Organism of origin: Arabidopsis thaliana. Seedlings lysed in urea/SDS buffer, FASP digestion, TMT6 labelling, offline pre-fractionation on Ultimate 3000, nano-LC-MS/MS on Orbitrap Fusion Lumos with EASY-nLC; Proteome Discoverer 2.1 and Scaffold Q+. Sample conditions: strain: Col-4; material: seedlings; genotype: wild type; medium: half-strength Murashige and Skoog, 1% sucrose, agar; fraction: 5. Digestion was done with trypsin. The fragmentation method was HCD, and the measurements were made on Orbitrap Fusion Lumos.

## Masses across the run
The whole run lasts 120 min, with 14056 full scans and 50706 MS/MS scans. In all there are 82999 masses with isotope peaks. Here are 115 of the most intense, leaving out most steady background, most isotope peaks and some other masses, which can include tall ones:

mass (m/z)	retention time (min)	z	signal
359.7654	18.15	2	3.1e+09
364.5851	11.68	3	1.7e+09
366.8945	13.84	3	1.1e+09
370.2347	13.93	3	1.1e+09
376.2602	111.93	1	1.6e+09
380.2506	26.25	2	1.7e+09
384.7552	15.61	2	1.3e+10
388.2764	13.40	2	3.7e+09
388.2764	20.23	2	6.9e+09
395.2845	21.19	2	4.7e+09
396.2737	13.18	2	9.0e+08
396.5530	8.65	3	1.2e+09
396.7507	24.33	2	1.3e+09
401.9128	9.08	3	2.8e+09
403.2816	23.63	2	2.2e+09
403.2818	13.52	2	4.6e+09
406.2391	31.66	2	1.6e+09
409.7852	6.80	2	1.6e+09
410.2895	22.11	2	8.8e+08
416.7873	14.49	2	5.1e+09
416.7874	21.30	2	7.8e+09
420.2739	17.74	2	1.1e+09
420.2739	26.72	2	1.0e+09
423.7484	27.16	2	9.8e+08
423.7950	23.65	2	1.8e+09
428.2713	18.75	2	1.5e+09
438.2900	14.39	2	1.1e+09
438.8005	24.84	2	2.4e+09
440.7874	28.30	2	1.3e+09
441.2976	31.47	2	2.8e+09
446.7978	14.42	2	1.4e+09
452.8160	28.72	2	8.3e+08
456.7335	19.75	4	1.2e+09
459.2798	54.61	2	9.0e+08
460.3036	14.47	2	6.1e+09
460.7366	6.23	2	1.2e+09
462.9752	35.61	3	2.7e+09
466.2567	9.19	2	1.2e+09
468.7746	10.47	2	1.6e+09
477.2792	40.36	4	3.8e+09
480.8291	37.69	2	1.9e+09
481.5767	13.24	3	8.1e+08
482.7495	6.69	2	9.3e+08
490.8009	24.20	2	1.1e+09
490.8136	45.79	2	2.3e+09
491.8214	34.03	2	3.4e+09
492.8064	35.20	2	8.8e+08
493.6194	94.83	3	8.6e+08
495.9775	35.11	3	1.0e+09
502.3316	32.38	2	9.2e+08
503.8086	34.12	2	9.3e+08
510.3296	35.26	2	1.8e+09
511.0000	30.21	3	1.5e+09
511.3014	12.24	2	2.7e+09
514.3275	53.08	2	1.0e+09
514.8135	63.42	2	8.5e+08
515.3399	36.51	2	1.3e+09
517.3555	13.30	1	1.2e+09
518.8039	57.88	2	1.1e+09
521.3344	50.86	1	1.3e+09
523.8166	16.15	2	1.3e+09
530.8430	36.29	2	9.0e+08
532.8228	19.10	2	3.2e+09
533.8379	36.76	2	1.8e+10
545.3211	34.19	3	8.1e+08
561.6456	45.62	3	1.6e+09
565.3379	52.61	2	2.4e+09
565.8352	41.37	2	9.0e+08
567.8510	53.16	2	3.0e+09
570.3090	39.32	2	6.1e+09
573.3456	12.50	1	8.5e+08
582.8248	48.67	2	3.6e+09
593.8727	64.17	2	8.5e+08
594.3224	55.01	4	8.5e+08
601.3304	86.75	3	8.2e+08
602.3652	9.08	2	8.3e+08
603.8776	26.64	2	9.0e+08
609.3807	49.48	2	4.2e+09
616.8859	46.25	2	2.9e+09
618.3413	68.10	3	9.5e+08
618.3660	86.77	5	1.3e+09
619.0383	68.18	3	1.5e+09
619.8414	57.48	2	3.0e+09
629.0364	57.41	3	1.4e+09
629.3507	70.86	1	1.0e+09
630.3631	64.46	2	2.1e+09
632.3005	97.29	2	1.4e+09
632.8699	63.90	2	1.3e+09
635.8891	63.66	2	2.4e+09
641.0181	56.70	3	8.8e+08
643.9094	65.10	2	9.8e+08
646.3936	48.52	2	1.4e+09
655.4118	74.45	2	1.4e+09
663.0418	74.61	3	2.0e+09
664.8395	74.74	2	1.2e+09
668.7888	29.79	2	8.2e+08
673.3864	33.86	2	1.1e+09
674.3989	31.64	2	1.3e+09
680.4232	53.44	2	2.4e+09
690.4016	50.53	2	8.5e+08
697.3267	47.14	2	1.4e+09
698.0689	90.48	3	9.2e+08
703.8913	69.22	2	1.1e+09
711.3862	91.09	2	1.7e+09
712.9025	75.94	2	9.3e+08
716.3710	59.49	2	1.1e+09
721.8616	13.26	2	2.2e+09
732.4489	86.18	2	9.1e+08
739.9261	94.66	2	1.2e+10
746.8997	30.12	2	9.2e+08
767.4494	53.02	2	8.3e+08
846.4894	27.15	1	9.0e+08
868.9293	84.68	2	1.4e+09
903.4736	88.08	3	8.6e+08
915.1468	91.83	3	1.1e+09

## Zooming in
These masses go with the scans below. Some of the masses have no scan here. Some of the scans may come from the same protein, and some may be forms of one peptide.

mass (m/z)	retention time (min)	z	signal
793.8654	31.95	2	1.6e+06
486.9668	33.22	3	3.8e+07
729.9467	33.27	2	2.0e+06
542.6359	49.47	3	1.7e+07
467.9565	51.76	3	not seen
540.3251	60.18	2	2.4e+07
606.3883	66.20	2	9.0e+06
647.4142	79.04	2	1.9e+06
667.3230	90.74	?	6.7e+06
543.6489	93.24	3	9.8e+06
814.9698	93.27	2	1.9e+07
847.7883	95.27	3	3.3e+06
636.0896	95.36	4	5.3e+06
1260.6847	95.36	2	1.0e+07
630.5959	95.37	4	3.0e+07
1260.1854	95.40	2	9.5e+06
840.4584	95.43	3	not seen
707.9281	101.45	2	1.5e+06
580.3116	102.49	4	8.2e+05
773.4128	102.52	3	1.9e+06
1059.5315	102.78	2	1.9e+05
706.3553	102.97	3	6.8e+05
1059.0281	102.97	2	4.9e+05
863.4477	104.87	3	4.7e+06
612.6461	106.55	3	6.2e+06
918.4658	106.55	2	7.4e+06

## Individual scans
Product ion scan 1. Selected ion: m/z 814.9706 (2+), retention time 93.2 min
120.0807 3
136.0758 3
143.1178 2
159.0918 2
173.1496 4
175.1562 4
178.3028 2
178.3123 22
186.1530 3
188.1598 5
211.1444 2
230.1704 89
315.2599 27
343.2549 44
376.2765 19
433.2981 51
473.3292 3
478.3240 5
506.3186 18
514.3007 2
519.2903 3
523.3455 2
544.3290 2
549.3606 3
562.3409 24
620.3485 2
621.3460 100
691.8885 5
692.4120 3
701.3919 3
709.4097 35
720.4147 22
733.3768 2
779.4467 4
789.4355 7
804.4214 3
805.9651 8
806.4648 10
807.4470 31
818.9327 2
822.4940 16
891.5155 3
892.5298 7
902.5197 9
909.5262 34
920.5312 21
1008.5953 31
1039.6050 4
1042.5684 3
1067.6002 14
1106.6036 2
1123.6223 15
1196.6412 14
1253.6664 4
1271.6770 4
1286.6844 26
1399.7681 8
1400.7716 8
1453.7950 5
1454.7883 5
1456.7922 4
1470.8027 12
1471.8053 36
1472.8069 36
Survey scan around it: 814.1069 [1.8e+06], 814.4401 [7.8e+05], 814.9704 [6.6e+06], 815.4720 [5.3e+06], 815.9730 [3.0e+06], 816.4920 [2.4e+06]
Peak assignments: {"376.2765": "y1", "433.2981": "y2", "562.3409": "y3", "709.4097": "y4", "822.4940": "y5", "909.5262": "y6", "1008.5953": "y7", "1123.6223": "y8", "1286.6844": "y9", "343.2549": "b1", "506.3186": "b2", "621.3460": "b3", "720.4147": "b4", "807.4470": "b5", "920.5312": "b6", "1067.6002": "b7", "1196.6412": "b8", "1253.6664": "b9", "544.3290": "y3-18", "891.5155": "y6-18", "1106.6036": "y8-17", "789.4355": "b5-18", "902.5197": "b6-18", "315.2599": "a1", "478.3240": "a2", "779.4467": "a5", "892.5298": "a6", "1039.6050": "a7", "805.9651": "prec-18^2", "806.4648": "prec-17^2", "120.0807": "imm F", "136.0758": "imm Y", "230.1704": "intact tag"}
Top hit: (tmt)-LYDVSLFEGK(tmt)
P(correct): 99%

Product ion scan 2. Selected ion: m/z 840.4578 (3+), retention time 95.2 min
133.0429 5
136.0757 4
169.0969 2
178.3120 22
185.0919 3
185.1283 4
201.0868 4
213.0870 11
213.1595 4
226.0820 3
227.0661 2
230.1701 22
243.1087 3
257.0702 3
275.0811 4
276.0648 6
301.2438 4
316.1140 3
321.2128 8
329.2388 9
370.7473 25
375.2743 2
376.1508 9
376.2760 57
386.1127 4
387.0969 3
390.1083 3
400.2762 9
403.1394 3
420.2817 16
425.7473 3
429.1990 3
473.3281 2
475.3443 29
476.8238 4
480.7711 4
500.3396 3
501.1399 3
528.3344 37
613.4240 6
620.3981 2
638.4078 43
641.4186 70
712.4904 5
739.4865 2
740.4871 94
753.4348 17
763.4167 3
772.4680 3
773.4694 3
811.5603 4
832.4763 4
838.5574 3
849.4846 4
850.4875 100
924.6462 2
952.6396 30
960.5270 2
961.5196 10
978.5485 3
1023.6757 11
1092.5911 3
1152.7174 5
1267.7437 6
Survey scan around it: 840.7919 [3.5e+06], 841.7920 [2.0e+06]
Peak assignments: {"376.2760": "y1", "475.3443": "y2", "638.4078": "y3", "753.4348": "y4", "850.4875": "y5", "425.7473": "y5^2", "978.5485": "y6", "1092.5911": "y7", "329.2388": "b1", "400.2762": "b2", "528.3344": "b3", "641.4186": "b4", "740.4871": "b5", "952.6396": "b7", "1023.6757": "b8", "1152.7174": "b9", "1267.7437": "b10", "620.3981": "y3-18", "832.4763": "y5-18", "960.5270": "y6-18", "961.5196": "y6-17", "480.7711": "y6-18^2", "301.2438": "a1", "500.3396": "a3", "613.4240": "a4", "712.4904": "a5", "924.6462": "a7", "185.0919": "int PD-28", "185.1283": "int LA", "201.0868": "int AE", "213.0870": "int PD", "213.1595": "int LV", "243.1087": "int NQ", "275.0811": "int C(cam)N", "276.0648": "int DC(cam)", "316.1140": "int AED", "376.1508": "int PDY", "390.1083": "int DC(cam)N", "403.1394": "int C(cam)NQ", "429.1990": "int LAED", "133.0429": "imm C(cam)", "136.0757": "imm Y", "230.1701": "intact tag"}
Top hit: (tmt)-VAQLVVLAEDC(cam)NQPDYVK(tmt)
P(correct): 99%

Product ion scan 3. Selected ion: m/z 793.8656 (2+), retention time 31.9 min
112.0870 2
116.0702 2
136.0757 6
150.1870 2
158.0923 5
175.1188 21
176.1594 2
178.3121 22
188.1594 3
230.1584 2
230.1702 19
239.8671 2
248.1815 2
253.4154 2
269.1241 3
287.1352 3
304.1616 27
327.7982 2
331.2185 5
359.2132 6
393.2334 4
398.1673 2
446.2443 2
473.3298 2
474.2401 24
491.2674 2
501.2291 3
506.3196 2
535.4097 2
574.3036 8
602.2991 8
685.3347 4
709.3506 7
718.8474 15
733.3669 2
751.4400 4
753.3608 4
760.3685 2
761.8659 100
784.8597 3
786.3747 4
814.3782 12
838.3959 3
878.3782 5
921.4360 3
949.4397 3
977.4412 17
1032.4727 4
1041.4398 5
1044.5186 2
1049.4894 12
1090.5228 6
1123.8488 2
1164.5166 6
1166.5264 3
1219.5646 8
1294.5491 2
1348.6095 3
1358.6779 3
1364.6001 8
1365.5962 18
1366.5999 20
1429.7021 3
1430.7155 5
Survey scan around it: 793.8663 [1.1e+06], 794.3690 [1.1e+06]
Peak assignments: {"175.1188": "y1", "304.1616": "y2", "709.3506": "y5", "838.3959": "y6", "359.2132": "b1", "474.2401": "b2", "602.2991": "b3", "878.3782": "b5", "1041.4398": "b6", "158.0923": "y1-17", "287.1352": "y2-17", "921.4360": "y7-64", "1049.4894": "y8-64", "1164.5166": "y9-64", "685.3347": "b4-64", "814.3782": "b5-64", "977.4412": "b6-64", "1090.5228": "b7-64", "1219.5646": "b8-64", "1348.6095": "b9-64", "331.2185": "a1", "446.2443": "a2", "574.3036": "a3", "761.8659": "prec-64^2", "784.8597": "prec-18^2", "112.0870": "imm R-17", "136.0757": "imm Y", "230.1702": "intact tag"}
Top hit: (tmt)-EDQM(ox)EYIEER
P(correct): 50%
Other possibilities: (tmt)-EDQM(ox)EYLEER, probability 50%
Mass alone cannot separate the I and L versions.

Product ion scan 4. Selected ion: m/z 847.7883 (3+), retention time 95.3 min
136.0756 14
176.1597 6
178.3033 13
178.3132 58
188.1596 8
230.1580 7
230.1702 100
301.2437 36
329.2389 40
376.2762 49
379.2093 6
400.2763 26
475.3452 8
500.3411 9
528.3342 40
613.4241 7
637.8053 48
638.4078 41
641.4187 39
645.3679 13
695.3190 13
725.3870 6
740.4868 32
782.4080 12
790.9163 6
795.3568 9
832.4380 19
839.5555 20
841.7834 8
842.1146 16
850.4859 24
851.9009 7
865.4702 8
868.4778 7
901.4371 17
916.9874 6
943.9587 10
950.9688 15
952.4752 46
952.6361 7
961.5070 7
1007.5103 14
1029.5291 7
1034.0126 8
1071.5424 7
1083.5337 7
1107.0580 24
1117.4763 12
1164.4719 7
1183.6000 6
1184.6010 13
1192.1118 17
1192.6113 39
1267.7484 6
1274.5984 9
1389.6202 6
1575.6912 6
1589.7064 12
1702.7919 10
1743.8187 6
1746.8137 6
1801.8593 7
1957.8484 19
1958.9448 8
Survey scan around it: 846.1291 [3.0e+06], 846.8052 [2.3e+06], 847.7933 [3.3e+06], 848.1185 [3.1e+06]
Peak assignments: no assignments
Top hit: no confident match

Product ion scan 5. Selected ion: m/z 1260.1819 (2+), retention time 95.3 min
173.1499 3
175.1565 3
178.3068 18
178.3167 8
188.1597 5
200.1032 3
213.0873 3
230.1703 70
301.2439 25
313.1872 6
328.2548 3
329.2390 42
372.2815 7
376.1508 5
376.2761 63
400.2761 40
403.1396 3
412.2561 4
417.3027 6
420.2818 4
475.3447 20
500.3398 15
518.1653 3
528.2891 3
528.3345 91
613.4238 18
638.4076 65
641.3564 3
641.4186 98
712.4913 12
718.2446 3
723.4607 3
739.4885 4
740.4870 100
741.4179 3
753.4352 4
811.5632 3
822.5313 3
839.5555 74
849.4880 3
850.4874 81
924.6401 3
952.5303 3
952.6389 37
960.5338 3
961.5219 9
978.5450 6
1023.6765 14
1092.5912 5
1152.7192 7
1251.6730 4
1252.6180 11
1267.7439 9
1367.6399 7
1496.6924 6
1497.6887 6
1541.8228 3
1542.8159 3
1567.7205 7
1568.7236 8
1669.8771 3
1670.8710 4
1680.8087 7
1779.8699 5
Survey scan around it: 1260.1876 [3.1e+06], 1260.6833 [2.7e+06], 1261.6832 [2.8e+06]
The same neutral mass as scan 2, in a different charge state and at about the same time. Shared peaks include that scan's b10, y1, y2, y3, y4, y5, y6 and y7.
Peak assignments: {"376.2761": "y1", "475.3447": "y2", "638.4076": "y3", "753.4352": "y4", "850.4874": "y5", "978.5450": "y6", "1092.5912": "y7", "1252.6180": "y8", "1367.6399": "y9", "1496.6924": "y10", "1567.7205": "y11", "1680.8087": "y12", "1779.8699": "y13", "329.2390": "b1", "400.2761": "b2", "528.3345": "b3", "641.4186": "b4", "740.4870": "b5", "839.5555": "b6", "952.6389": "b7", "1023.6765": "b8", "1152.7192": "b9", "1267.7439": "b10", "1541.8228": "b12", "1669.8771": "b13", "960.5338": "y6-18", "961.5219": "y6-17", "723.4607": "b5-17", "822.5313": "b6-17", "301.2439": "a1", "372.2815": "a2", "500.3398": "a3", "613.4238": "a4", "712.4913": "a5", "811.5632": "a6", "924.6401": "a7", "1251.6730": "prec-17^2", "200.1032": "int AQ", "213.0873": "int PD", "313.1872": "int AQL", "376.1508": "int PDY", "403.1396": "int C(cam)NQ", "412.2561": "int AQLV", "518.1653": "int DC(cam)NQ", "230.1703": "intact tag", "1497.6887": "y10 isotope", "1542.8159": "b12 isotope", "1568.7236": "y11 isotope", "1670.8710": "b13 isotope"}
Top hit: (tmt)-VAQLVVLAEDC(cam)NQPDYVK(tmt)
P(correct): 99%

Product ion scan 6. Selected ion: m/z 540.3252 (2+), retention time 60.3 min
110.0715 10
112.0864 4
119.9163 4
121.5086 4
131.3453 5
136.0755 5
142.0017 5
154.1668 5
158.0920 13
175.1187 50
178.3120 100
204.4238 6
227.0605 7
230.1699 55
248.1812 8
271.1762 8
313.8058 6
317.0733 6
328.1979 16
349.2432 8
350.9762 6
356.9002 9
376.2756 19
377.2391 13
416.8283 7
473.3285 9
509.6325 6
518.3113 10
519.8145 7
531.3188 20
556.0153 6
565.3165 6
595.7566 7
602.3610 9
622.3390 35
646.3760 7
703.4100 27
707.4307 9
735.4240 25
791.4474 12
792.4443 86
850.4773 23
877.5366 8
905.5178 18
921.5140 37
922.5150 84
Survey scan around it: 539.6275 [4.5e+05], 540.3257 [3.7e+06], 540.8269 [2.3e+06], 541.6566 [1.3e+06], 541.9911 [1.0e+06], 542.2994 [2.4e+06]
Peak assignments: {"175.1187": "y1", "602.3610": "y6", "703.4100": "y7", "377.2391": "b1", "565.3165": "b3", "622.3390": "b4", "735.4240": "b5", "792.4443": "b6", "158.0920": "y1-17", "271.1762": "y2-17", "328.1979": "y3-17", "349.2432": "a1", "707.4307": "a5", "531.3188": "prec-18^2", "112.0864": "imm R-17", "230.1699": "intact tag"}
Top hit: (tmt)-FTSGLGIR
P(correct): 99%

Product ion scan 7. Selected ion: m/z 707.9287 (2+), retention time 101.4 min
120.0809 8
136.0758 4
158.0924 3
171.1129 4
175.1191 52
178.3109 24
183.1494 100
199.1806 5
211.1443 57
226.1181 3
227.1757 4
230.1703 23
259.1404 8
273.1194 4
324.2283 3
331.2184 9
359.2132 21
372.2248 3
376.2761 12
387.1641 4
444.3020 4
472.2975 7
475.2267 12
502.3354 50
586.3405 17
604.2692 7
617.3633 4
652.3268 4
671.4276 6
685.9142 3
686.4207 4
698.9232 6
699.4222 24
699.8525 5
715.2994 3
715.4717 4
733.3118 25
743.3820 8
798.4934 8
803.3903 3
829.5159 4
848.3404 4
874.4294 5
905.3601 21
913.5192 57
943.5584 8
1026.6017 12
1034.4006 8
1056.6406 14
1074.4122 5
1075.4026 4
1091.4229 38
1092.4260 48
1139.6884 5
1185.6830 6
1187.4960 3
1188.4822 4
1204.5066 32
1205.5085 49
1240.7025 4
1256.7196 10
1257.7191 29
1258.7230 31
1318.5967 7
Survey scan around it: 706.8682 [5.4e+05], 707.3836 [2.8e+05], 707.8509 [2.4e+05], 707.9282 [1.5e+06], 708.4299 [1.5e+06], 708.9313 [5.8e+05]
Peak assignments: {"175.1191": "y1", "502.3354": "y4", "617.3633": "y5", "829.5159": "y7", "943.5584": "y8", "1056.6406": "y9", "359.2132": "b1", "472.2975": "b2", "586.3405": "b3", "699.4222": "b4", "798.4934": "b5", "913.5192": "b6", "1026.6017": "b7", "1139.6884": "b8", "158.0924": "y1-17", "259.1404": "y2-17", "372.2248": "y3-17", "331.2184": "a1", "444.3020": "a2", "671.4276": "a4", "698.9232": "prec-18^2", "230.1703": "intact tag"}
Top hit: (tmt)-EINIVDLLTR
P(correct): 99%

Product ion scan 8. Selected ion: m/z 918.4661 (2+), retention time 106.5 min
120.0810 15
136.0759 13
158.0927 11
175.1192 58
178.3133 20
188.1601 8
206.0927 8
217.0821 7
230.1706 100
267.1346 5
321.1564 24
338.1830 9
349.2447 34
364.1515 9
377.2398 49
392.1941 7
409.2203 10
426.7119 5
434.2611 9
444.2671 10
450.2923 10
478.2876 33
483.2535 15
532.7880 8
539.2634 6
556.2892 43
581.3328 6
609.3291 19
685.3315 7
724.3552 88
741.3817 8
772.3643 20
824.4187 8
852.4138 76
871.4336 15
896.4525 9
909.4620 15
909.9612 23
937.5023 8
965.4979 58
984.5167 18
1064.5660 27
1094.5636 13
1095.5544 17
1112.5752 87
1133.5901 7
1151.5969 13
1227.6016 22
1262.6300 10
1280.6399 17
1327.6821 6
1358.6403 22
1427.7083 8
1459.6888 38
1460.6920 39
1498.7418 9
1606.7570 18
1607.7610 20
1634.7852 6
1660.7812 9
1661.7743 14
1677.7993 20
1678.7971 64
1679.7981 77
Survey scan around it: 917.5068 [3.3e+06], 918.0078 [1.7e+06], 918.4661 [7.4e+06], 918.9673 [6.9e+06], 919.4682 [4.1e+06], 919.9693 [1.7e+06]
Peak assignments: {"175.1192": "y1", "338.1830": "y2", "409.2203": "y3", "556.2892": "y4", "685.3315": "y5", "772.3643": "y6", "871.4336": "y7", "984.5167": "y8", "1112.5752": "y9", "1227.6016": "y10", "1358.6403": "y11", "1459.6888": "y12", "377.2398": "b1", "478.2876": "b2", "609.3291": "b3", "724.3552": "b4", "852.4138": "b5", "965.4979": "b6", "1064.5660": "b7", "1151.5969": "b8", "1280.6399": "b9", "1427.7083": "b10", "1498.7418": "b11", "158.0927": "y1-17", "321.1564": "y2-17", "392.1941": "y3-17", "539.2634": "y4-17", "1094.5636": "y9-18", "1095.5544": "y9-17", "1133.5901": "b8-18", "1262.6300": "b9-18", "349.2447": "a1", "450.2923": "a2", "581.3328": "a3", "824.4187": "a5", "937.5023": "a6", "909.4620": "prec-18^2", "217.0821": "int SE", "364.1515": "int SEF", "120.0810": "imm F", "136.0759": "imm Y", "230.1706": "intact tag", "909.9612": "prec-18^2 isotope", "1460.6920": "y12 isotope"}
Top hit: (tmt)-FTMDQLVSEFAYR
P(correct): 99%

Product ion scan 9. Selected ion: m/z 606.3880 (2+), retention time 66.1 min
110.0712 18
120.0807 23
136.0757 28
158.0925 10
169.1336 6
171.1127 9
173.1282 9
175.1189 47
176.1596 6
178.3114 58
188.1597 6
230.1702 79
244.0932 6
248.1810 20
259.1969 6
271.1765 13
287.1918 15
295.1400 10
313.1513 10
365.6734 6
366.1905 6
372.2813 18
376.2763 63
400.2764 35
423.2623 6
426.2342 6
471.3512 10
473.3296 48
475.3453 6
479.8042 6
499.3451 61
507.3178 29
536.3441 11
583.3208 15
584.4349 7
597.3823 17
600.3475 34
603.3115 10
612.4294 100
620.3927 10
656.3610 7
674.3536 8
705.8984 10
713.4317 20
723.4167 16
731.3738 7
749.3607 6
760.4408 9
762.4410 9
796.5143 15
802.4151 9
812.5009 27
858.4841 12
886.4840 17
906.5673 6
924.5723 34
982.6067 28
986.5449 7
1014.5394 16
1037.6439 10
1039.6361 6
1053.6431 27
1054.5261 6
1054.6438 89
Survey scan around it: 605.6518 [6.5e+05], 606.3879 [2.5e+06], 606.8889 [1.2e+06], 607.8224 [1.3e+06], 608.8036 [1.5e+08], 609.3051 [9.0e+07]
Peak assignments: {"175.1189": "y1", "600.3475": "y5", "713.4317": "y6", "812.5009": "y7", "287.1918": "b1", "400.2764": "b2", "499.3451": "b3", "612.4294": "b4", "796.5143": "b6", "924.5723": "b7", "158.0925": "y1-17", "271.1765": "y2-17", "583.3208": "y5-17", "906.5673": "b7-18", "259.1969": "a1", "372.2813": "a2", "471.3512": "a3", "584.4349": "a4", "597.3823": "prec-18^2", "295.1400": "int PSQ-18", "313.1513": "int PSQ", "426.2342": "int LPSQ", "230.1702": "intact tag"}
Top hit: (tmt)-GLVLPSQIR
P(correct): 99%

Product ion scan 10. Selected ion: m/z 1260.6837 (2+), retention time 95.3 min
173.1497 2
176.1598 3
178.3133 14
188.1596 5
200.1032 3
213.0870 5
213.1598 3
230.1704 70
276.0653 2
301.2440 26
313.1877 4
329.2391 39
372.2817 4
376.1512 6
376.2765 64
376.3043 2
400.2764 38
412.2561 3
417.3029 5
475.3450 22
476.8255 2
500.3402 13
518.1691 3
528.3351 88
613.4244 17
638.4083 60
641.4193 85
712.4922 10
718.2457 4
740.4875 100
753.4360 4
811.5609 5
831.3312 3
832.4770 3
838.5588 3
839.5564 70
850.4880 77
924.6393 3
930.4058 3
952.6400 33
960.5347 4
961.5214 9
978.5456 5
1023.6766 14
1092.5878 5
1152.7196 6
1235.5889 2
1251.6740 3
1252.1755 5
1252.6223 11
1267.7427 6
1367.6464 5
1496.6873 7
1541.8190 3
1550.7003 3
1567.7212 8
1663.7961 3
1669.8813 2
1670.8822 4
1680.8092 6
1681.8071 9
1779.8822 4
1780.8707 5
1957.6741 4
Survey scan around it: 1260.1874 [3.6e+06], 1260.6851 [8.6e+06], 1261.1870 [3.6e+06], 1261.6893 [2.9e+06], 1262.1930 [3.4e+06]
Peak assignments: {"376.2765": "y1", "475.3450": "y2", "638.4083": "y3", "753.4360": "y4", "850.4880": "y5", "978.5456": "y6", "1092.5878": "y7", "1252.6223": "y8", "1367.6464": "y9", "1496.6873": "y10", "1567.7212": "y11", "1680.8092": "y12", "1779.8822": "y13", "329.2391": "b1", "400.2764": "b2", "528.3351": "b3", "641.4193": "b4", "740.4875": "b5", "839.5564": "b6", "952.6400": "b7", "1023.6766": "b8", "1152.7196": "b9", "1267.7427": "b10", "1541.8190": "b12", "1669.8813": "b13", "832.4770": "y5-18", "960.5347": "y6-18", "961.5214": "y6-17", "1235.5889": "y8-17", "1550.7003": "y11-17", "1663.7961": "y12-17", "301.2440": "a1", "372.2817": "a2", "500.3402": "a3", "613.4244": "a4", "712.4922": "a5", "811.5609": "a6", "924.6393": "a7", "1251.6740": "prec-17^2", "200.1032": "int AQ", "213.0870": "int PD", "213.1598": "int LV", "276.0653": "int DC(cam)", "313.1877": "int AQL", "376.1512": "int PDY", "412.2561": "int AQLV", "518.1691": "int DC(cam)NQ", "230.1704": "intact tag", "1252.1755": "prec-17^2 isotope", "1670.8822": "b13 isotope", "1681.8071": "y12 isotope", "1780.8707": "y13 isotope"}
Top hit: (tmt)-VAQLVVLAEDC(cam)NQPDYVK(tmt) isolated at M+1
P(correct): 99%

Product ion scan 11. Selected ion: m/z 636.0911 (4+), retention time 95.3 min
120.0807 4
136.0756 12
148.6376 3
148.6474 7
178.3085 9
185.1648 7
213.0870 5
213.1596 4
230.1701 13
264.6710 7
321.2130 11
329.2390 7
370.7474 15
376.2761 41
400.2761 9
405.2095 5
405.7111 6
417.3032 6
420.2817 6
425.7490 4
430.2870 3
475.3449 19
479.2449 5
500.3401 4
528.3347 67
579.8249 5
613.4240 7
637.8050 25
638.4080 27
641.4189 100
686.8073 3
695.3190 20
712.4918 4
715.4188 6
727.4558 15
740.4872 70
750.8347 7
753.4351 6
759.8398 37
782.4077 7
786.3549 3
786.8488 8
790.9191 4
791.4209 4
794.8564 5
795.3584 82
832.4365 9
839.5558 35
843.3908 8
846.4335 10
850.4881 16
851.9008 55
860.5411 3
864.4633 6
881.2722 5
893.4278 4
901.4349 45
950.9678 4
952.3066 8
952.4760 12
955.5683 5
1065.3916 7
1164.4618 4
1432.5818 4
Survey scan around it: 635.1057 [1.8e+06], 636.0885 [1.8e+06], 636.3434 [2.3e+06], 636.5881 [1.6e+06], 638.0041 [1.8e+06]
Against scan 2, this peptide measures about 21.98 Da heavier. The peaks in common include scan 2's b4, b5, y1, y2, y3, y4, y5 and y5^2.
Peak assignments: {"376.2761": "y1", "475.3449": "y2", "638.4080": "y3", "753.4351": "y4", "850.4881": "y5", "425.7490": "y5^2", "695.3190": "y9^2", "759.8398": "y10^2", "795.3584": "y11^2", "851.9008": "y12^2", "901.4349": "y13^2", "950.9678": "y14^2", "329.2390": "b1", "400.2761": "b2", "528.3347": "b3", "641.4189": "b4", "740.4872": "b5", "839.5558": "b6", "686.8073": "y9-17^2", "750.8347": "y10-18^2", "786.3549": "y11-18^2", "786.8488": "y11-17^2", "843.3908": "y12-17^2", "500.3401": "a3", "613.4240": "a4", "712.4918": "a5", "185.1648": "int LV-28", "213.0870": "int PD", "213.1596": "int LV", "136.0756": "imm Y", "230.1701": "intact tag"}
Top hit: (tmt)-VAQLVVLAEDC(cam)NQPDYVK(tmt), carrying a sodium ion in place of a proton (+21.982 Da) at an undetermined site
P(correct): 90%

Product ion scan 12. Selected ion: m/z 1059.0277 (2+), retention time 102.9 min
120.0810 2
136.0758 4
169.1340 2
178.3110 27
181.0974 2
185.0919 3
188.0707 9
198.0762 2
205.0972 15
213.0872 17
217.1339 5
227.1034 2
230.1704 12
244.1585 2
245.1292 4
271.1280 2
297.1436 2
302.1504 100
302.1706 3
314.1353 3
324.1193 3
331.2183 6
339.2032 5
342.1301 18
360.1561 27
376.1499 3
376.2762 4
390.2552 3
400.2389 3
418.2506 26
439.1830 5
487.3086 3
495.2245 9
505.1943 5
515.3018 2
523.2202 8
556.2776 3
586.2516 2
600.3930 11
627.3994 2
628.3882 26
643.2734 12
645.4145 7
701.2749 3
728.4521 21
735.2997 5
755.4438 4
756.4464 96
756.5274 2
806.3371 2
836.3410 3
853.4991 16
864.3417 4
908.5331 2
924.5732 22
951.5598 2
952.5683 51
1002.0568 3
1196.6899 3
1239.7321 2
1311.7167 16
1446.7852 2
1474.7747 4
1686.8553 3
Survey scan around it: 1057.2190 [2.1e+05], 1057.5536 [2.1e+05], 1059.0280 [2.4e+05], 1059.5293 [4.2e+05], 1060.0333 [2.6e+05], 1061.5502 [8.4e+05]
Peak assignments: {"205.0972": "y1", "302.1504": "y2", "643.2734": "y5", "806.3371": "y6", "331.2183": "b1", "418.2506": "b2", "515.3018": "b3", "628.3882": "b4", "756.4464": "b5", "853.4991": "b6", "952.5683": "b7", "1196.6899": "b9", "1311.7167": "b10", "1474.7747": "b11", "1686.8553": "b13", "400.2389": "b2-18", "390.2552": "a2", "487.3086": "a3", "600.3930": "a4", "728.4521": "a5", "924.5732": "a7", "1446.7852": "a11", "185.0919": "int SP", "213.0872": "int PD", "217.1339": "int PF-28", "227.1034": "int EP", "245.1292": "int PF", "324.1193": "int PDE-18", "339.2032": "int PLQ", "342.1301": "int PDE", "360.1561": "int PFD", "376.1499": "int DYP", "439.1830": "int PDEP", "505.1943": "int YPDE", "523.2202": "int PFDY", "556.2776": "int PVPFD", "735.2997": "int PFDYPD", "120.0810": "imm F", "136.0758": "imm Y", "230.1704": "intact tag"}
Top hit: (tmt)-TSPLQPVPFDYPDEPW
P(correct): 99%

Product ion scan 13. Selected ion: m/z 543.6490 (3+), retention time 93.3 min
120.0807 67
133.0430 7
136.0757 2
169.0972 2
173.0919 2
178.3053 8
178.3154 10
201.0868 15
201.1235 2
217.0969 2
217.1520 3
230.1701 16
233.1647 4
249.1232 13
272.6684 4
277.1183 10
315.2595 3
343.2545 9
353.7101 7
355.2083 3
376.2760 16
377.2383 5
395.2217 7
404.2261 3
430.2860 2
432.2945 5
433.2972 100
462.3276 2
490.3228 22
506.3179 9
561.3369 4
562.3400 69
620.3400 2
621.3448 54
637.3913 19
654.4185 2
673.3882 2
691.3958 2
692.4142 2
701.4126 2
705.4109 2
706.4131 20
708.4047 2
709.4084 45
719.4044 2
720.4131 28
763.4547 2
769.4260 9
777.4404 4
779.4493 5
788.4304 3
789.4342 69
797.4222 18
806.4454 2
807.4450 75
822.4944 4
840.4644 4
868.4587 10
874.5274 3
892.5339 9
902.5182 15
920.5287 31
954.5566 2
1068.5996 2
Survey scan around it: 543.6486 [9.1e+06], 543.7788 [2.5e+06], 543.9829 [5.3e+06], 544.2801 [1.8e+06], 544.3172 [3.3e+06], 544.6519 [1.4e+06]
Same neutral mass as scan 1, in a different charge state and at about the same time. The peaks in common include scan 1's b4, b5, b6, y1, y2, y3, y4 and y5.
Peak assignments: {"376.2760": "y1", "433.2972": "y2", "217.1520": "y2^2", "562.3400": "y3", "709.4084": "y4", "355.2083": "y4^2", "822.4944": "y5", "343.2545": "b1", "506.3179": "b2", "621.3448": "b3", "720.4131": "b4", "807.4450": "b5", "920.5287": "b6", "272.6684": "y3-18^2", "691.3958": "y4-18", "789.4342": "b5-18", "902.5182": "b6-18", "315.2595": "a1", "692.4142": "a4", "779.4493": "a5", "892.5339": "a6", "201.1235": "int SL", "249.1232": "int FE-28", "277.1183": "int FE", "120.0807": "imm F", "136.0757": "imm Y", "230.1701": "intact tag"}
Top hit: (tmt)-LYDVSLFEGK(tmt)
P(correct): 99%

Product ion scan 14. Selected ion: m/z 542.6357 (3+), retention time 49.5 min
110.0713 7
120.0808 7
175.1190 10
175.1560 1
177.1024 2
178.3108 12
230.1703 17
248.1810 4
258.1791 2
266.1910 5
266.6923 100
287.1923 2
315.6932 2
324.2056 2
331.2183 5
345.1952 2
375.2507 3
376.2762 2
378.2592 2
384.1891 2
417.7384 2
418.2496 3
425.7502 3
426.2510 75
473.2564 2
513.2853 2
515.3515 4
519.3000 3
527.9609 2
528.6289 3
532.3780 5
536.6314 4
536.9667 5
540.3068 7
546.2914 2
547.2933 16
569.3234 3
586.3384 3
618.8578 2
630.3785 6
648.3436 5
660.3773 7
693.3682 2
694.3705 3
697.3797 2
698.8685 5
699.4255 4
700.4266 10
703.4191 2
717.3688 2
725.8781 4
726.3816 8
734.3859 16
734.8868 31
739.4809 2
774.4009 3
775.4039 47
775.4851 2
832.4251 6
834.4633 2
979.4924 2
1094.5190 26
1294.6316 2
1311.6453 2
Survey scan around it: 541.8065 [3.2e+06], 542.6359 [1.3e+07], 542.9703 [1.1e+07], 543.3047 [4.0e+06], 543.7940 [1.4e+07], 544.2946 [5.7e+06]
Peak assignments: {"175.1190": "y1", "532.3780": "y2", "266.6923": "y2^2", "324.2056": "y3^2", "426.2510": "y5^2", "540.3068": "y7^2", "648.3436": "y9^2", "331.2183": "b1", "418.2496": "b2", "547.2933": "b3", "660.3773": "b4", "775.4039": "b5", "832.4251": "b6", "979.4924": "b7", "1094.5190": "b8", "515.3515": "y2-17", "258.1791": "y2-17^2", "630.3785": "y3-17", "315.6932": "y3-17^2", "834.4633": "y5-17", "417.7384": "y5-17^2", "519.3000": "a3", "536.6314": "prec-18^3", "120.0808": "imm F", "230.1703": "intact tag", "536.9667": "prec-18^3 isotope"}
Top hit: (tmt)-TSELDGFDK(tmt)R
P(correct): 99%

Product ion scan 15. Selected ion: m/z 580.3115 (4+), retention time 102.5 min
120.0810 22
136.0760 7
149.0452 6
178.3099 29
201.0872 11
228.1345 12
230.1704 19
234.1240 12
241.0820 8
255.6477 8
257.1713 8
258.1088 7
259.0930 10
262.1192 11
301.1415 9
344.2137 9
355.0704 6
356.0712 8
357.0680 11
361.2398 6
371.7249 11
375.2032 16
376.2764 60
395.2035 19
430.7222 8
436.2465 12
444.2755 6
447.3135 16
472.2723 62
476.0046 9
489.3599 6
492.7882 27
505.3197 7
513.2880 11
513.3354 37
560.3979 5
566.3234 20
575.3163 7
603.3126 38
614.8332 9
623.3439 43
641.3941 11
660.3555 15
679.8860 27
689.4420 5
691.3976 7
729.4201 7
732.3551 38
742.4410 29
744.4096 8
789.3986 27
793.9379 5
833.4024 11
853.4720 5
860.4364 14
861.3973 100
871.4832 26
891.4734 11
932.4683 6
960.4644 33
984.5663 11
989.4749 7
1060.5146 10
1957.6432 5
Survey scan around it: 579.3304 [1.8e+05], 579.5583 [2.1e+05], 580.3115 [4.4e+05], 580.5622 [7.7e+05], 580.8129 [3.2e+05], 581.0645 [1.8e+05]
Peak assignments: {"376.2764": "y1", "513.3354": "y2", "257.1713": "y2^2", "641.3941": "y3", "742.4410": "y4", "371.7249": "y4^2", "871.4832": "y5", "436.2465": "y5^2", "984.5663": "y6", "492.7882": "y6^2", "566.3234": "y7^2", "623.3439": "y8^2", "679.8860": "y9^2", "729.4201": "y10^2", "793.9379": "y11^2", "344.2137": "b1", "472.2723": "b2", "603.3126": "b3", "732.3551": "b4", "861.3973": "b5", "960.4644": "b6", "853.4720": "y5-18", "614.8332": "y8-17^2", "444.2755": "a2", "575.3163": "a3", "833.4024": "a5", "932.4683": "a6", "228.1345": "int IN", "234.1240": "int NF-28", "241.0820": "int EE-18", "259.0930": "int EE", "262.1192": "int NF", "375.2032": "int INF", "120.0810": "imm F", "230.1704": "intact tag"}
Top hit: (tmt)-NQMEEVINFLETQHK(tmt)
P(correct): 99%

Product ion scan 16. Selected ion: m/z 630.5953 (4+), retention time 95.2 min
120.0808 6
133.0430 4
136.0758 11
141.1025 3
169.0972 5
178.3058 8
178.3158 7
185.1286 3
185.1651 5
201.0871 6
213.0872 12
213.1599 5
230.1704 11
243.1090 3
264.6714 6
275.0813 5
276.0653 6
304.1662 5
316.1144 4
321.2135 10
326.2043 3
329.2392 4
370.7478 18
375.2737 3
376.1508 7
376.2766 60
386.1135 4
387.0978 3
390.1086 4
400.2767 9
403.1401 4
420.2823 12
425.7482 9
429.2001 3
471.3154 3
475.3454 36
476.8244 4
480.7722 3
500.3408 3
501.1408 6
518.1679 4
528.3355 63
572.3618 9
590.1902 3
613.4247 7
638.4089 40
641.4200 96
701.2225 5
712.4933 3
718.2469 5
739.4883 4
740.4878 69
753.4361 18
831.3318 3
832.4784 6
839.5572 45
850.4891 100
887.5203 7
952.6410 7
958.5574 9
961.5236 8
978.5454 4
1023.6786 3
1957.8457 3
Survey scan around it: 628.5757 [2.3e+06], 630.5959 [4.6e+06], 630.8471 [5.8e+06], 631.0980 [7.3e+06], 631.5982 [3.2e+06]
The same neutral mass as scan 2, at another charge and at about the same time. The peaks in common include scan 2's b8, y1, y2, y3, y4, y5, y5^2 and y6.
Peak assignments: {"376.2766": "y1", "475.3454": "y2", "638.4089": "y3", "753.4361": "y4", "850.4891": "y5", "425.7482": "y5^2", "978.5454": "y6", "329.2392": "b1", "400.2767": "b2", "528.3355": "b3", "641.4200": "b4", "740.4878": "b5", "839.5572": "b6", "952.6410": "b7", "1023.6786": "b8", "832.4784": "y5-18", "961.5236": "y6-17", "480.7722": "y6-18^2", "500.3408": "a3", "613.4247": "a4", "712.4933": "a5", "185.1286": "int LA", "185.1651": "int LV-28", "201.0871": "int AE", "213.0872": "int PD", "213.1599": "int LV", "243.1090": "int NQ", "275.0813": "int C(cam)N", "276.0653": "int DC(cam)", "316.1144": "int AED", "376.1508": "int PDY", "390.1086": "int DC(cam)N", "403.1401": "int C(cam)NQ", "429.2001": "int LAED", "518.1679": "int DC(cam)NQ", "133.0430": "imm C(cam)", "136.0758": "imm Y", "230.1704": "intact tag"}
Top hit: (tmt)-VAQLVVLAEDC(cam)NQPDYVK(tmt)
P(correct): 99%

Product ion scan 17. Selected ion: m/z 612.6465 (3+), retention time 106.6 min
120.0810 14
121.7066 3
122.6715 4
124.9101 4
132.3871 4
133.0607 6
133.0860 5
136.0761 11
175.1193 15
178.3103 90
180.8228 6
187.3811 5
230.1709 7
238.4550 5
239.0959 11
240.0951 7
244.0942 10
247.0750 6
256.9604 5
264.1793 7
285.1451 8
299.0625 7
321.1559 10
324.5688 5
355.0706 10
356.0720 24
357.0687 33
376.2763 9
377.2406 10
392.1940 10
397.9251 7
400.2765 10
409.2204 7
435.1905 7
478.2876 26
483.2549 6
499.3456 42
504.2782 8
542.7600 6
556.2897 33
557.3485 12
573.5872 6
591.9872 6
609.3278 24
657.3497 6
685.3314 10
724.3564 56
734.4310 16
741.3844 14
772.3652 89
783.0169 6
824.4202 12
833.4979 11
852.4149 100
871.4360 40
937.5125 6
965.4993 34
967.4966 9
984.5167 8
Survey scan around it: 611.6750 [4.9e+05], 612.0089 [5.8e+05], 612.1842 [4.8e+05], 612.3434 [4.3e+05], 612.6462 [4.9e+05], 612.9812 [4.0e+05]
Same neutral mass as scan 8, in a different charge state and at about the same time. Shared peaks include scan 8's b6, y1, y3, y4, y5, y6, y7 and y8.
Peak assignments: {"175.1193": "y1", "409.2204": "y3", "556.2897": "y4", "685.3314": "y5", "772.3652": "y6", "871.4360": "y7", "984.5167": "y8", "377.2406": "b1", "478.2876": "b2", "609.3278": "b3", "724.3564": "b4", "852.4149": "b5", "965.4993": "b6", "321.1559": "y2-17", "392.1940": "y3-17", "967.4966": "y8-17", "824.4202": "a5", "244.0942": "int DQ", "247.0750": "int MD", "435.1905": "int SEFA", "120.0810": "imm F", "136.0761": "imm Y", "230.1709": "intact tag"}
Top hit: (tmt)-FTMDQLVSEFAYR
P(correct): 99%

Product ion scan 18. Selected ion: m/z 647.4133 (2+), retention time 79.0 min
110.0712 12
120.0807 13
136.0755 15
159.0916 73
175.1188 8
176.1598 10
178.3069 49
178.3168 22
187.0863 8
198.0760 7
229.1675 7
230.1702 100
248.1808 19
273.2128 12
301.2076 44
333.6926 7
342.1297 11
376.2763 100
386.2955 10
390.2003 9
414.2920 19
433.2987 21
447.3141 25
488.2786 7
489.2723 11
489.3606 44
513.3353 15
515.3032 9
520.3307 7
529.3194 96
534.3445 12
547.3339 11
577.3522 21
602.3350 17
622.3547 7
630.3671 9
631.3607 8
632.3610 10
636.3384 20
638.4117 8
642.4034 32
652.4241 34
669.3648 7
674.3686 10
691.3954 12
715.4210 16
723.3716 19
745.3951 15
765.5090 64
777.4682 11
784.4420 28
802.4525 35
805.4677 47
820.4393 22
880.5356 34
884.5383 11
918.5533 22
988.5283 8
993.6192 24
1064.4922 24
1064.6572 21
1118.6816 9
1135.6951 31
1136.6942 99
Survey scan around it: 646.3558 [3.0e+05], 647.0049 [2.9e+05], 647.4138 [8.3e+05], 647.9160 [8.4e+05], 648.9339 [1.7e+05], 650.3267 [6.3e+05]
Peak assignments: {"376.2763": "y1", "489.3606": "y2", "652.4241": "y3", "765.5090": "y4", "880.5356": "y5", "993.6192": "y6", "301.2076": "b1", "414.2920": "b2", "529.3194": "b3", "642.4034": "b4", "805.4677": "b5", "918.5533": "b6", "273.2128": "a1", "386.2955": "a2", "777.4682": "a5", "638.4117": "prec-18^2", "136.0755": "imm Y", "230.1702": "intact tag"}
Top hit: (tmt)-AIDIYIK(tmt)
P(correct): 30%
Other possibilities: (tmt)-AIDIYLK(tmt), probability 30%; (tmt)-AIDLYLK(tmt), probability 30%
Mass alone cannot separate the I and L versions.

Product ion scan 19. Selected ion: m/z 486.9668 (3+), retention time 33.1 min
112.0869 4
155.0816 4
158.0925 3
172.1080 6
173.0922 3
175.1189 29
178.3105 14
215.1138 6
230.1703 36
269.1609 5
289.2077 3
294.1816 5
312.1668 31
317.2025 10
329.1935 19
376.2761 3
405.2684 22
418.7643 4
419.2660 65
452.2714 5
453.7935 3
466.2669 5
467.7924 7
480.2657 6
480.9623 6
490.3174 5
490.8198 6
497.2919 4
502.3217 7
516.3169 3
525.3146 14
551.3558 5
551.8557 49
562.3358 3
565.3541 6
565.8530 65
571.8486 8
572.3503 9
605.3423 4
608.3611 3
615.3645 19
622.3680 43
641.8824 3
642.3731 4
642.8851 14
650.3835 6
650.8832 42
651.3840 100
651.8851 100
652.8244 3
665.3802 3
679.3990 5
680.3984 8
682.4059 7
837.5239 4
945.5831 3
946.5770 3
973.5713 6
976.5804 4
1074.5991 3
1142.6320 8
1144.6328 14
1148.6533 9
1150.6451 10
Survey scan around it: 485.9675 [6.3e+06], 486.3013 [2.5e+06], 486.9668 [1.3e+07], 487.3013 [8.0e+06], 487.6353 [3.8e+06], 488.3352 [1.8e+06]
Peak assignments: {"175.1189": "y1", "329.1935": "y3", "525.3146": "y5", "622.3680": "y6", "490.3174": "y7^2", "571.8486": "y8^2", "317.2025": "b1", "480.2657": "b2", "837.5239": "b3", "419.2660": "b3^2", "467.7924": "b4^2", "516.3169": "b5^2", "565.8530": "b6^2", "642.8851": "b8^2", "158.0925": "y1-17", "215.1138": "y2-17", "312.1668": "y3-17", "605.3423": "y6-17", "289.2077": "a1", "452.2714": "a2", "480.9623": "prec-18^3", "294.1816": "int PPV", "112.0869": "imm R-17", "230.1703": "intact tag", "490.8198": "y7^2 isotope", "572.3503": "y8^2 isotope"}
Top hit: (tmt)-SYK(tmt)PPVPGR
P(correct): 99%

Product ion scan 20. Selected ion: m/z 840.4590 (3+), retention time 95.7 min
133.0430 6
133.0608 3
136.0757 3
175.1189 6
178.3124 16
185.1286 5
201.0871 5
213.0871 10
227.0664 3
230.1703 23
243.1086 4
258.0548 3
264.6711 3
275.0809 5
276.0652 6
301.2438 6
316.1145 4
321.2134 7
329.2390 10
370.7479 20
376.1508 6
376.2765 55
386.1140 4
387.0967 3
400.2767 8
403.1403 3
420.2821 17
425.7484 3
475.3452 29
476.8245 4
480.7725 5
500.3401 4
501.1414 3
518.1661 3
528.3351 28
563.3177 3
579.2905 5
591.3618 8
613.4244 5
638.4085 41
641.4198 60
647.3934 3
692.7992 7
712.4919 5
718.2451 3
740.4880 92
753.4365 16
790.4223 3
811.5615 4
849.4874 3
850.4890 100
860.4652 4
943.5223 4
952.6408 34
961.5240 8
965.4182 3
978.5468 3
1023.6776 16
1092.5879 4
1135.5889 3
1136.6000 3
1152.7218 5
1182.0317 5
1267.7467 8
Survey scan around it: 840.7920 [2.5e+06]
Same neutral mass as scan 16, at another charge and at about the same time. Shared peaks include scan 16's b8, y1, y2, y3, y4, y5, y5^2 and y6.
Peak assignments: {"376.2765": "y1", "475.3452": "y2", "638.4085": "y3", "753.4365": "y4", "850.4890": "y5", "425.7484": "y5^2", "978.5468": "y6", "1092.5879": "y7", "329.2390": "b1", "400.2767": "b2", "528.3351": "b3", "641.4198": "b4", "740.4880": "b5", "952.6408": "b7", "1023.6776": "b8", "1152.7218": "b9", "1267.7467": "b10", "961.5240": "y6-17", "480.7725": "y6-18^2", "301.2438": "a1", "500.3401": "a3", "613.4244": "a4", "712.4919": "a5", "185.1286": "int LA", "201.0871": "int AE", "213.0871": "int PD", "243.1086": "int NQ", "275.0809": "int C(cam)N", "276.0652": "int DC(cam)", "316.1145": "int AED", "376.1508": "int PDY", "403.1403": "int C(cam)NQ", "518.1661": "int DC(cam)NQ", "133.0430": "imm C(cam)", "136.0757": "imm Y", "230.1703": "intact tag"}
Top hit: (tmt)-VAQLVVLAEDC(cam)NQPDYVK(tmt)
P(correct): 99%

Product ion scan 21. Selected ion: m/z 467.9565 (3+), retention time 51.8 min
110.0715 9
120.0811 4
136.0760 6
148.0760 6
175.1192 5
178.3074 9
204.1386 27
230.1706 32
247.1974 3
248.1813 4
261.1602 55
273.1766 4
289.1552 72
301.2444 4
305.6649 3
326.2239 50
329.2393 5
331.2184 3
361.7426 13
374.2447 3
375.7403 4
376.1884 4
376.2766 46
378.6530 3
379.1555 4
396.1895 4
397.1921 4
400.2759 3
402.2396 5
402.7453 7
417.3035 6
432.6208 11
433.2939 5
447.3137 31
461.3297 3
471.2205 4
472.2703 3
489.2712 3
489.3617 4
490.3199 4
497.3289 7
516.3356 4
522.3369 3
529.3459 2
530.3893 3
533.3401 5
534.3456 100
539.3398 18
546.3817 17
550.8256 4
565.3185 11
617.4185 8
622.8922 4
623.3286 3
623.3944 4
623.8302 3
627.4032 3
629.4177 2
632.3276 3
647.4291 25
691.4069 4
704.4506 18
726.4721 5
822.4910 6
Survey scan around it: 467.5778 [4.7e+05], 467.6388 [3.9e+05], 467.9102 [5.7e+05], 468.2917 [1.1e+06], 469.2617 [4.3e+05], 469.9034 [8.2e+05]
Peak assignments: no assignments
Top hit: no reliable match

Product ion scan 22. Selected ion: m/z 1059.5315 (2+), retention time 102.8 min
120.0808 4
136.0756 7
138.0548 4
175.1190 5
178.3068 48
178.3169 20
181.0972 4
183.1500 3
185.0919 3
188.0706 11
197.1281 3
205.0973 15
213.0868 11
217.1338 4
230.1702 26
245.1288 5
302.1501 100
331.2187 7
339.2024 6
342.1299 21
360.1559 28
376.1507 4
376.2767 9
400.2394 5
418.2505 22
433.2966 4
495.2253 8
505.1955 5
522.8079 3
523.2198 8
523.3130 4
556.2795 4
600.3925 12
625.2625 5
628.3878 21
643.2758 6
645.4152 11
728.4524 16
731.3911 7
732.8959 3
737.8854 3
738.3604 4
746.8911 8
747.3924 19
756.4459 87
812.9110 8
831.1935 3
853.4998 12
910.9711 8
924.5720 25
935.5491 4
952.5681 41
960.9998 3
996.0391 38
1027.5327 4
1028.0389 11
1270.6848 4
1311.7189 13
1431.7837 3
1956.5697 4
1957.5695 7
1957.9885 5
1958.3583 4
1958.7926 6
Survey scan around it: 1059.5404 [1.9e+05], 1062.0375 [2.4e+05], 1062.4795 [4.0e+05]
Peak assignments: {"205.0973": "y1", "302.1501": "y2", "643.2758": "y5", "331.2187": "b1", "418.2505": "b2", "628.3878": "b4", "756.4459": "b5", "853.4998": "b6", "952.5681": "b7", "1311.7189": "b10", "625.2625": "y5-18", "400.2394": "b2-18", "935.5491": "b7-17", "600.3925": "a4", "728.4524": "a5", "924.5720": "a7", "185.0919": "int SP", "197.1281": "int PV", "213.0868": "int PD", "217.1338": "int PF-28", "245.1288": "int PF", "339.2024": "int PLQ", "342.1299": "int PDE", "360.1559": "int PFD", "376.1507": "int DYP", "505.1955": "int YPDE", "523.2198": "int PFDY", "556.2795": "int PVPFD", "120.0808": "imm F", "136.0756": "imm Y", "230.1702": "intact tag"}
Top hit: (tmt)-TSPLQPVPFDYPDEPW isolated at M+1
P(correct): 99%

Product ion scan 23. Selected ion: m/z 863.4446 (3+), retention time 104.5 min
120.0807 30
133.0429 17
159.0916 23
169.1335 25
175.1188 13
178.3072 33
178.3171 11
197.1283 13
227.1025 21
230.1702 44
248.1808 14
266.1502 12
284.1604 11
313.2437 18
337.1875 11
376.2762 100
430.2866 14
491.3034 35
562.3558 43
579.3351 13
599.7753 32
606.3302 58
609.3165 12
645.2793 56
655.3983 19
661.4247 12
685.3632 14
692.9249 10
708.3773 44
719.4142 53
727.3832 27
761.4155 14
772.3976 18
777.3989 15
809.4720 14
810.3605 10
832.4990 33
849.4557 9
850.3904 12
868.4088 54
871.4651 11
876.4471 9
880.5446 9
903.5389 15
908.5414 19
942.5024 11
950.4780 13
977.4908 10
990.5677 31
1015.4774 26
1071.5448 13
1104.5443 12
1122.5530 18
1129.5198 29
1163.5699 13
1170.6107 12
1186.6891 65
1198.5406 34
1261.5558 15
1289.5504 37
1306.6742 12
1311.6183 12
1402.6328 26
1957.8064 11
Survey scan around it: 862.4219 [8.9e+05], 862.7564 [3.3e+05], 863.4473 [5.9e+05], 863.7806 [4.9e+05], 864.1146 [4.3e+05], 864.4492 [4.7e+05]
Peak assignments: {"376.2762": "y1", "491.3034": "y2", "606.3302": "y3", "719.4142": "y4", "832.4990": "y5", "903.5389": "y6", "990.5677": "y7", "1186.6891": "y9", "579.3351": "b3", "708.3773": "b4", "868.4088": "b5", "1015.4774": "b6", "1129.5198": "b7", "1289.5504": "b8", "1402.6328": "b9", "850.3904": "b5-18", "1261.5558": "a8", "169.1335": "int PV-28", "197.1283": "int PV", "266.1502": "int PVS-18", "284.1604": "int PVS", "120.0807": "imm F", "133.0429": "imm C(cam)", "230.1702": "intact tag"}
Top hit: (tmt)-TFTEC(cam)FNC(cam)LPVSALIDDK(tmt)
P(correct): 99%

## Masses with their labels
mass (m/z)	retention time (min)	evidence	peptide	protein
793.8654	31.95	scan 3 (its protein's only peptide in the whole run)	(tmt)-EDQM(ox)EYIEER (I or L uncertain)	HSP90-3 (or a close relative) (rests on one peptide)
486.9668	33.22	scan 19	(tmt)-SYK(tmt)PPVPGR	NIA2
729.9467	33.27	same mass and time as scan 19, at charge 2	(tmt)-SYK(tmt)PPVPGR	NIA2
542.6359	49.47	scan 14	(tmt)-TSELDGFDK(tmt)R	PTEN2A
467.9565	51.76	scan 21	unlabelled	-
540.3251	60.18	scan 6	(tmt)-FTSGLGIR	PTEN2A
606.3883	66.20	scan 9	(tmt)-GLVLPSQIR	PTEN2A
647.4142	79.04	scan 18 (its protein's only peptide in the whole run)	(tmt)-AIDIYIK(tmt) (I or L uncertain)	At5g13600 (or a close relative) (rests on one peptide)
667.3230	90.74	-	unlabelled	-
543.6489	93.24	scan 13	(tmt)-LYDVSLFEGK(tmt)	PTEN2A
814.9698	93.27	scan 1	(tmt)-LYDVSLFEGK(tmt)	PTEN2A
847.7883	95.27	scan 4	unlabelled	-
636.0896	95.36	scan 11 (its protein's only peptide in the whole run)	(tmt)-VAQLVVLAEDC(cam)NQPDYVK(tmt) with a sodium ion in place of a proton (+21.982 Da) (unlocalised)	RPS12A (rests on one peptide)
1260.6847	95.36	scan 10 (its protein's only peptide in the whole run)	(tmt)-VAQLVVLAEDC(cam)NQPDYVK(tmt) isolated at M+1	RPS12A (rests on one peptide)
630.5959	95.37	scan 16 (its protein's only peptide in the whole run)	(tmt)-VAQLVVLAEDC(cam)NQPDYVK(tmt)	RPS12A (rests on one peptide)
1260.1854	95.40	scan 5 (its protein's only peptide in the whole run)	(tmt)-VAQLVVLAEDC(cam)NQPDYVK(tmt)	RPS12A (rests on one peptide)
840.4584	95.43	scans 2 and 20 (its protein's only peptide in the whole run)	(tmt)-VAQLVVLAEDC(cam)NQPDYVK(tmt)	RPS12A (rests on one peptide)
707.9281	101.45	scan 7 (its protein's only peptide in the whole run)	(tmt)-EINIVDLLTR	hypothetical protein (A0A7G2E6M3) (rests on one peptide)
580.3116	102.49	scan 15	(tmt)-NQMEEVINFLETQHK(tmt)	PTEN2A
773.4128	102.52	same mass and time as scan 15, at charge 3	(tmt)-NQMEEVINFLETQHK(tmt)	PTEN2A
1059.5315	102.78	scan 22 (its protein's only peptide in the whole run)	(tmt)-TSPLQPVPFDYPDEPW isolated at M+1	GT7 (rests on one peptide)
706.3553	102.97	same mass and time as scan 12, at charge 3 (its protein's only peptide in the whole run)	(tmt)-TSPLQPVPFDYPDEPW	GT7 (rests on one peptide)
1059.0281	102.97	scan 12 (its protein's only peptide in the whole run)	(tmt)-TSPLQPVPFDYPDEPW	GT7 (rests on one peptide)
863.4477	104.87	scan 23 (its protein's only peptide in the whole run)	(tmt)-TFTEC(cam)FNC(cam)LPVSALIDDK(tmt)	TOPP6 (rests on one peptide)
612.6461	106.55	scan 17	(tmt)-FTMDQLVSEFAYR	NIA2
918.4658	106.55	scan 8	(tmt)-FTMDQLVSEFAYR	NIA2

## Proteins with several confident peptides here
- Scans 1, 6, 9, 13, 14 and 15: 5 peptides of Phosphatidylinositol 3,4,5-trisphosphate 3-phosphatase and protein-tyrosine-phosphatase PTEN2A (PTEN2A, Q9LT75). These scans cover residues 82-89, 187-201, 214-223, 304-312 and 433-442 of its 611 residues.
- Scans 8, 17 and 19: 2 peptides of Nitrate reductase [NADH] 2 (NIA2, P11035). These scans cover residues 23-31 and 171-183 of its 917 residues.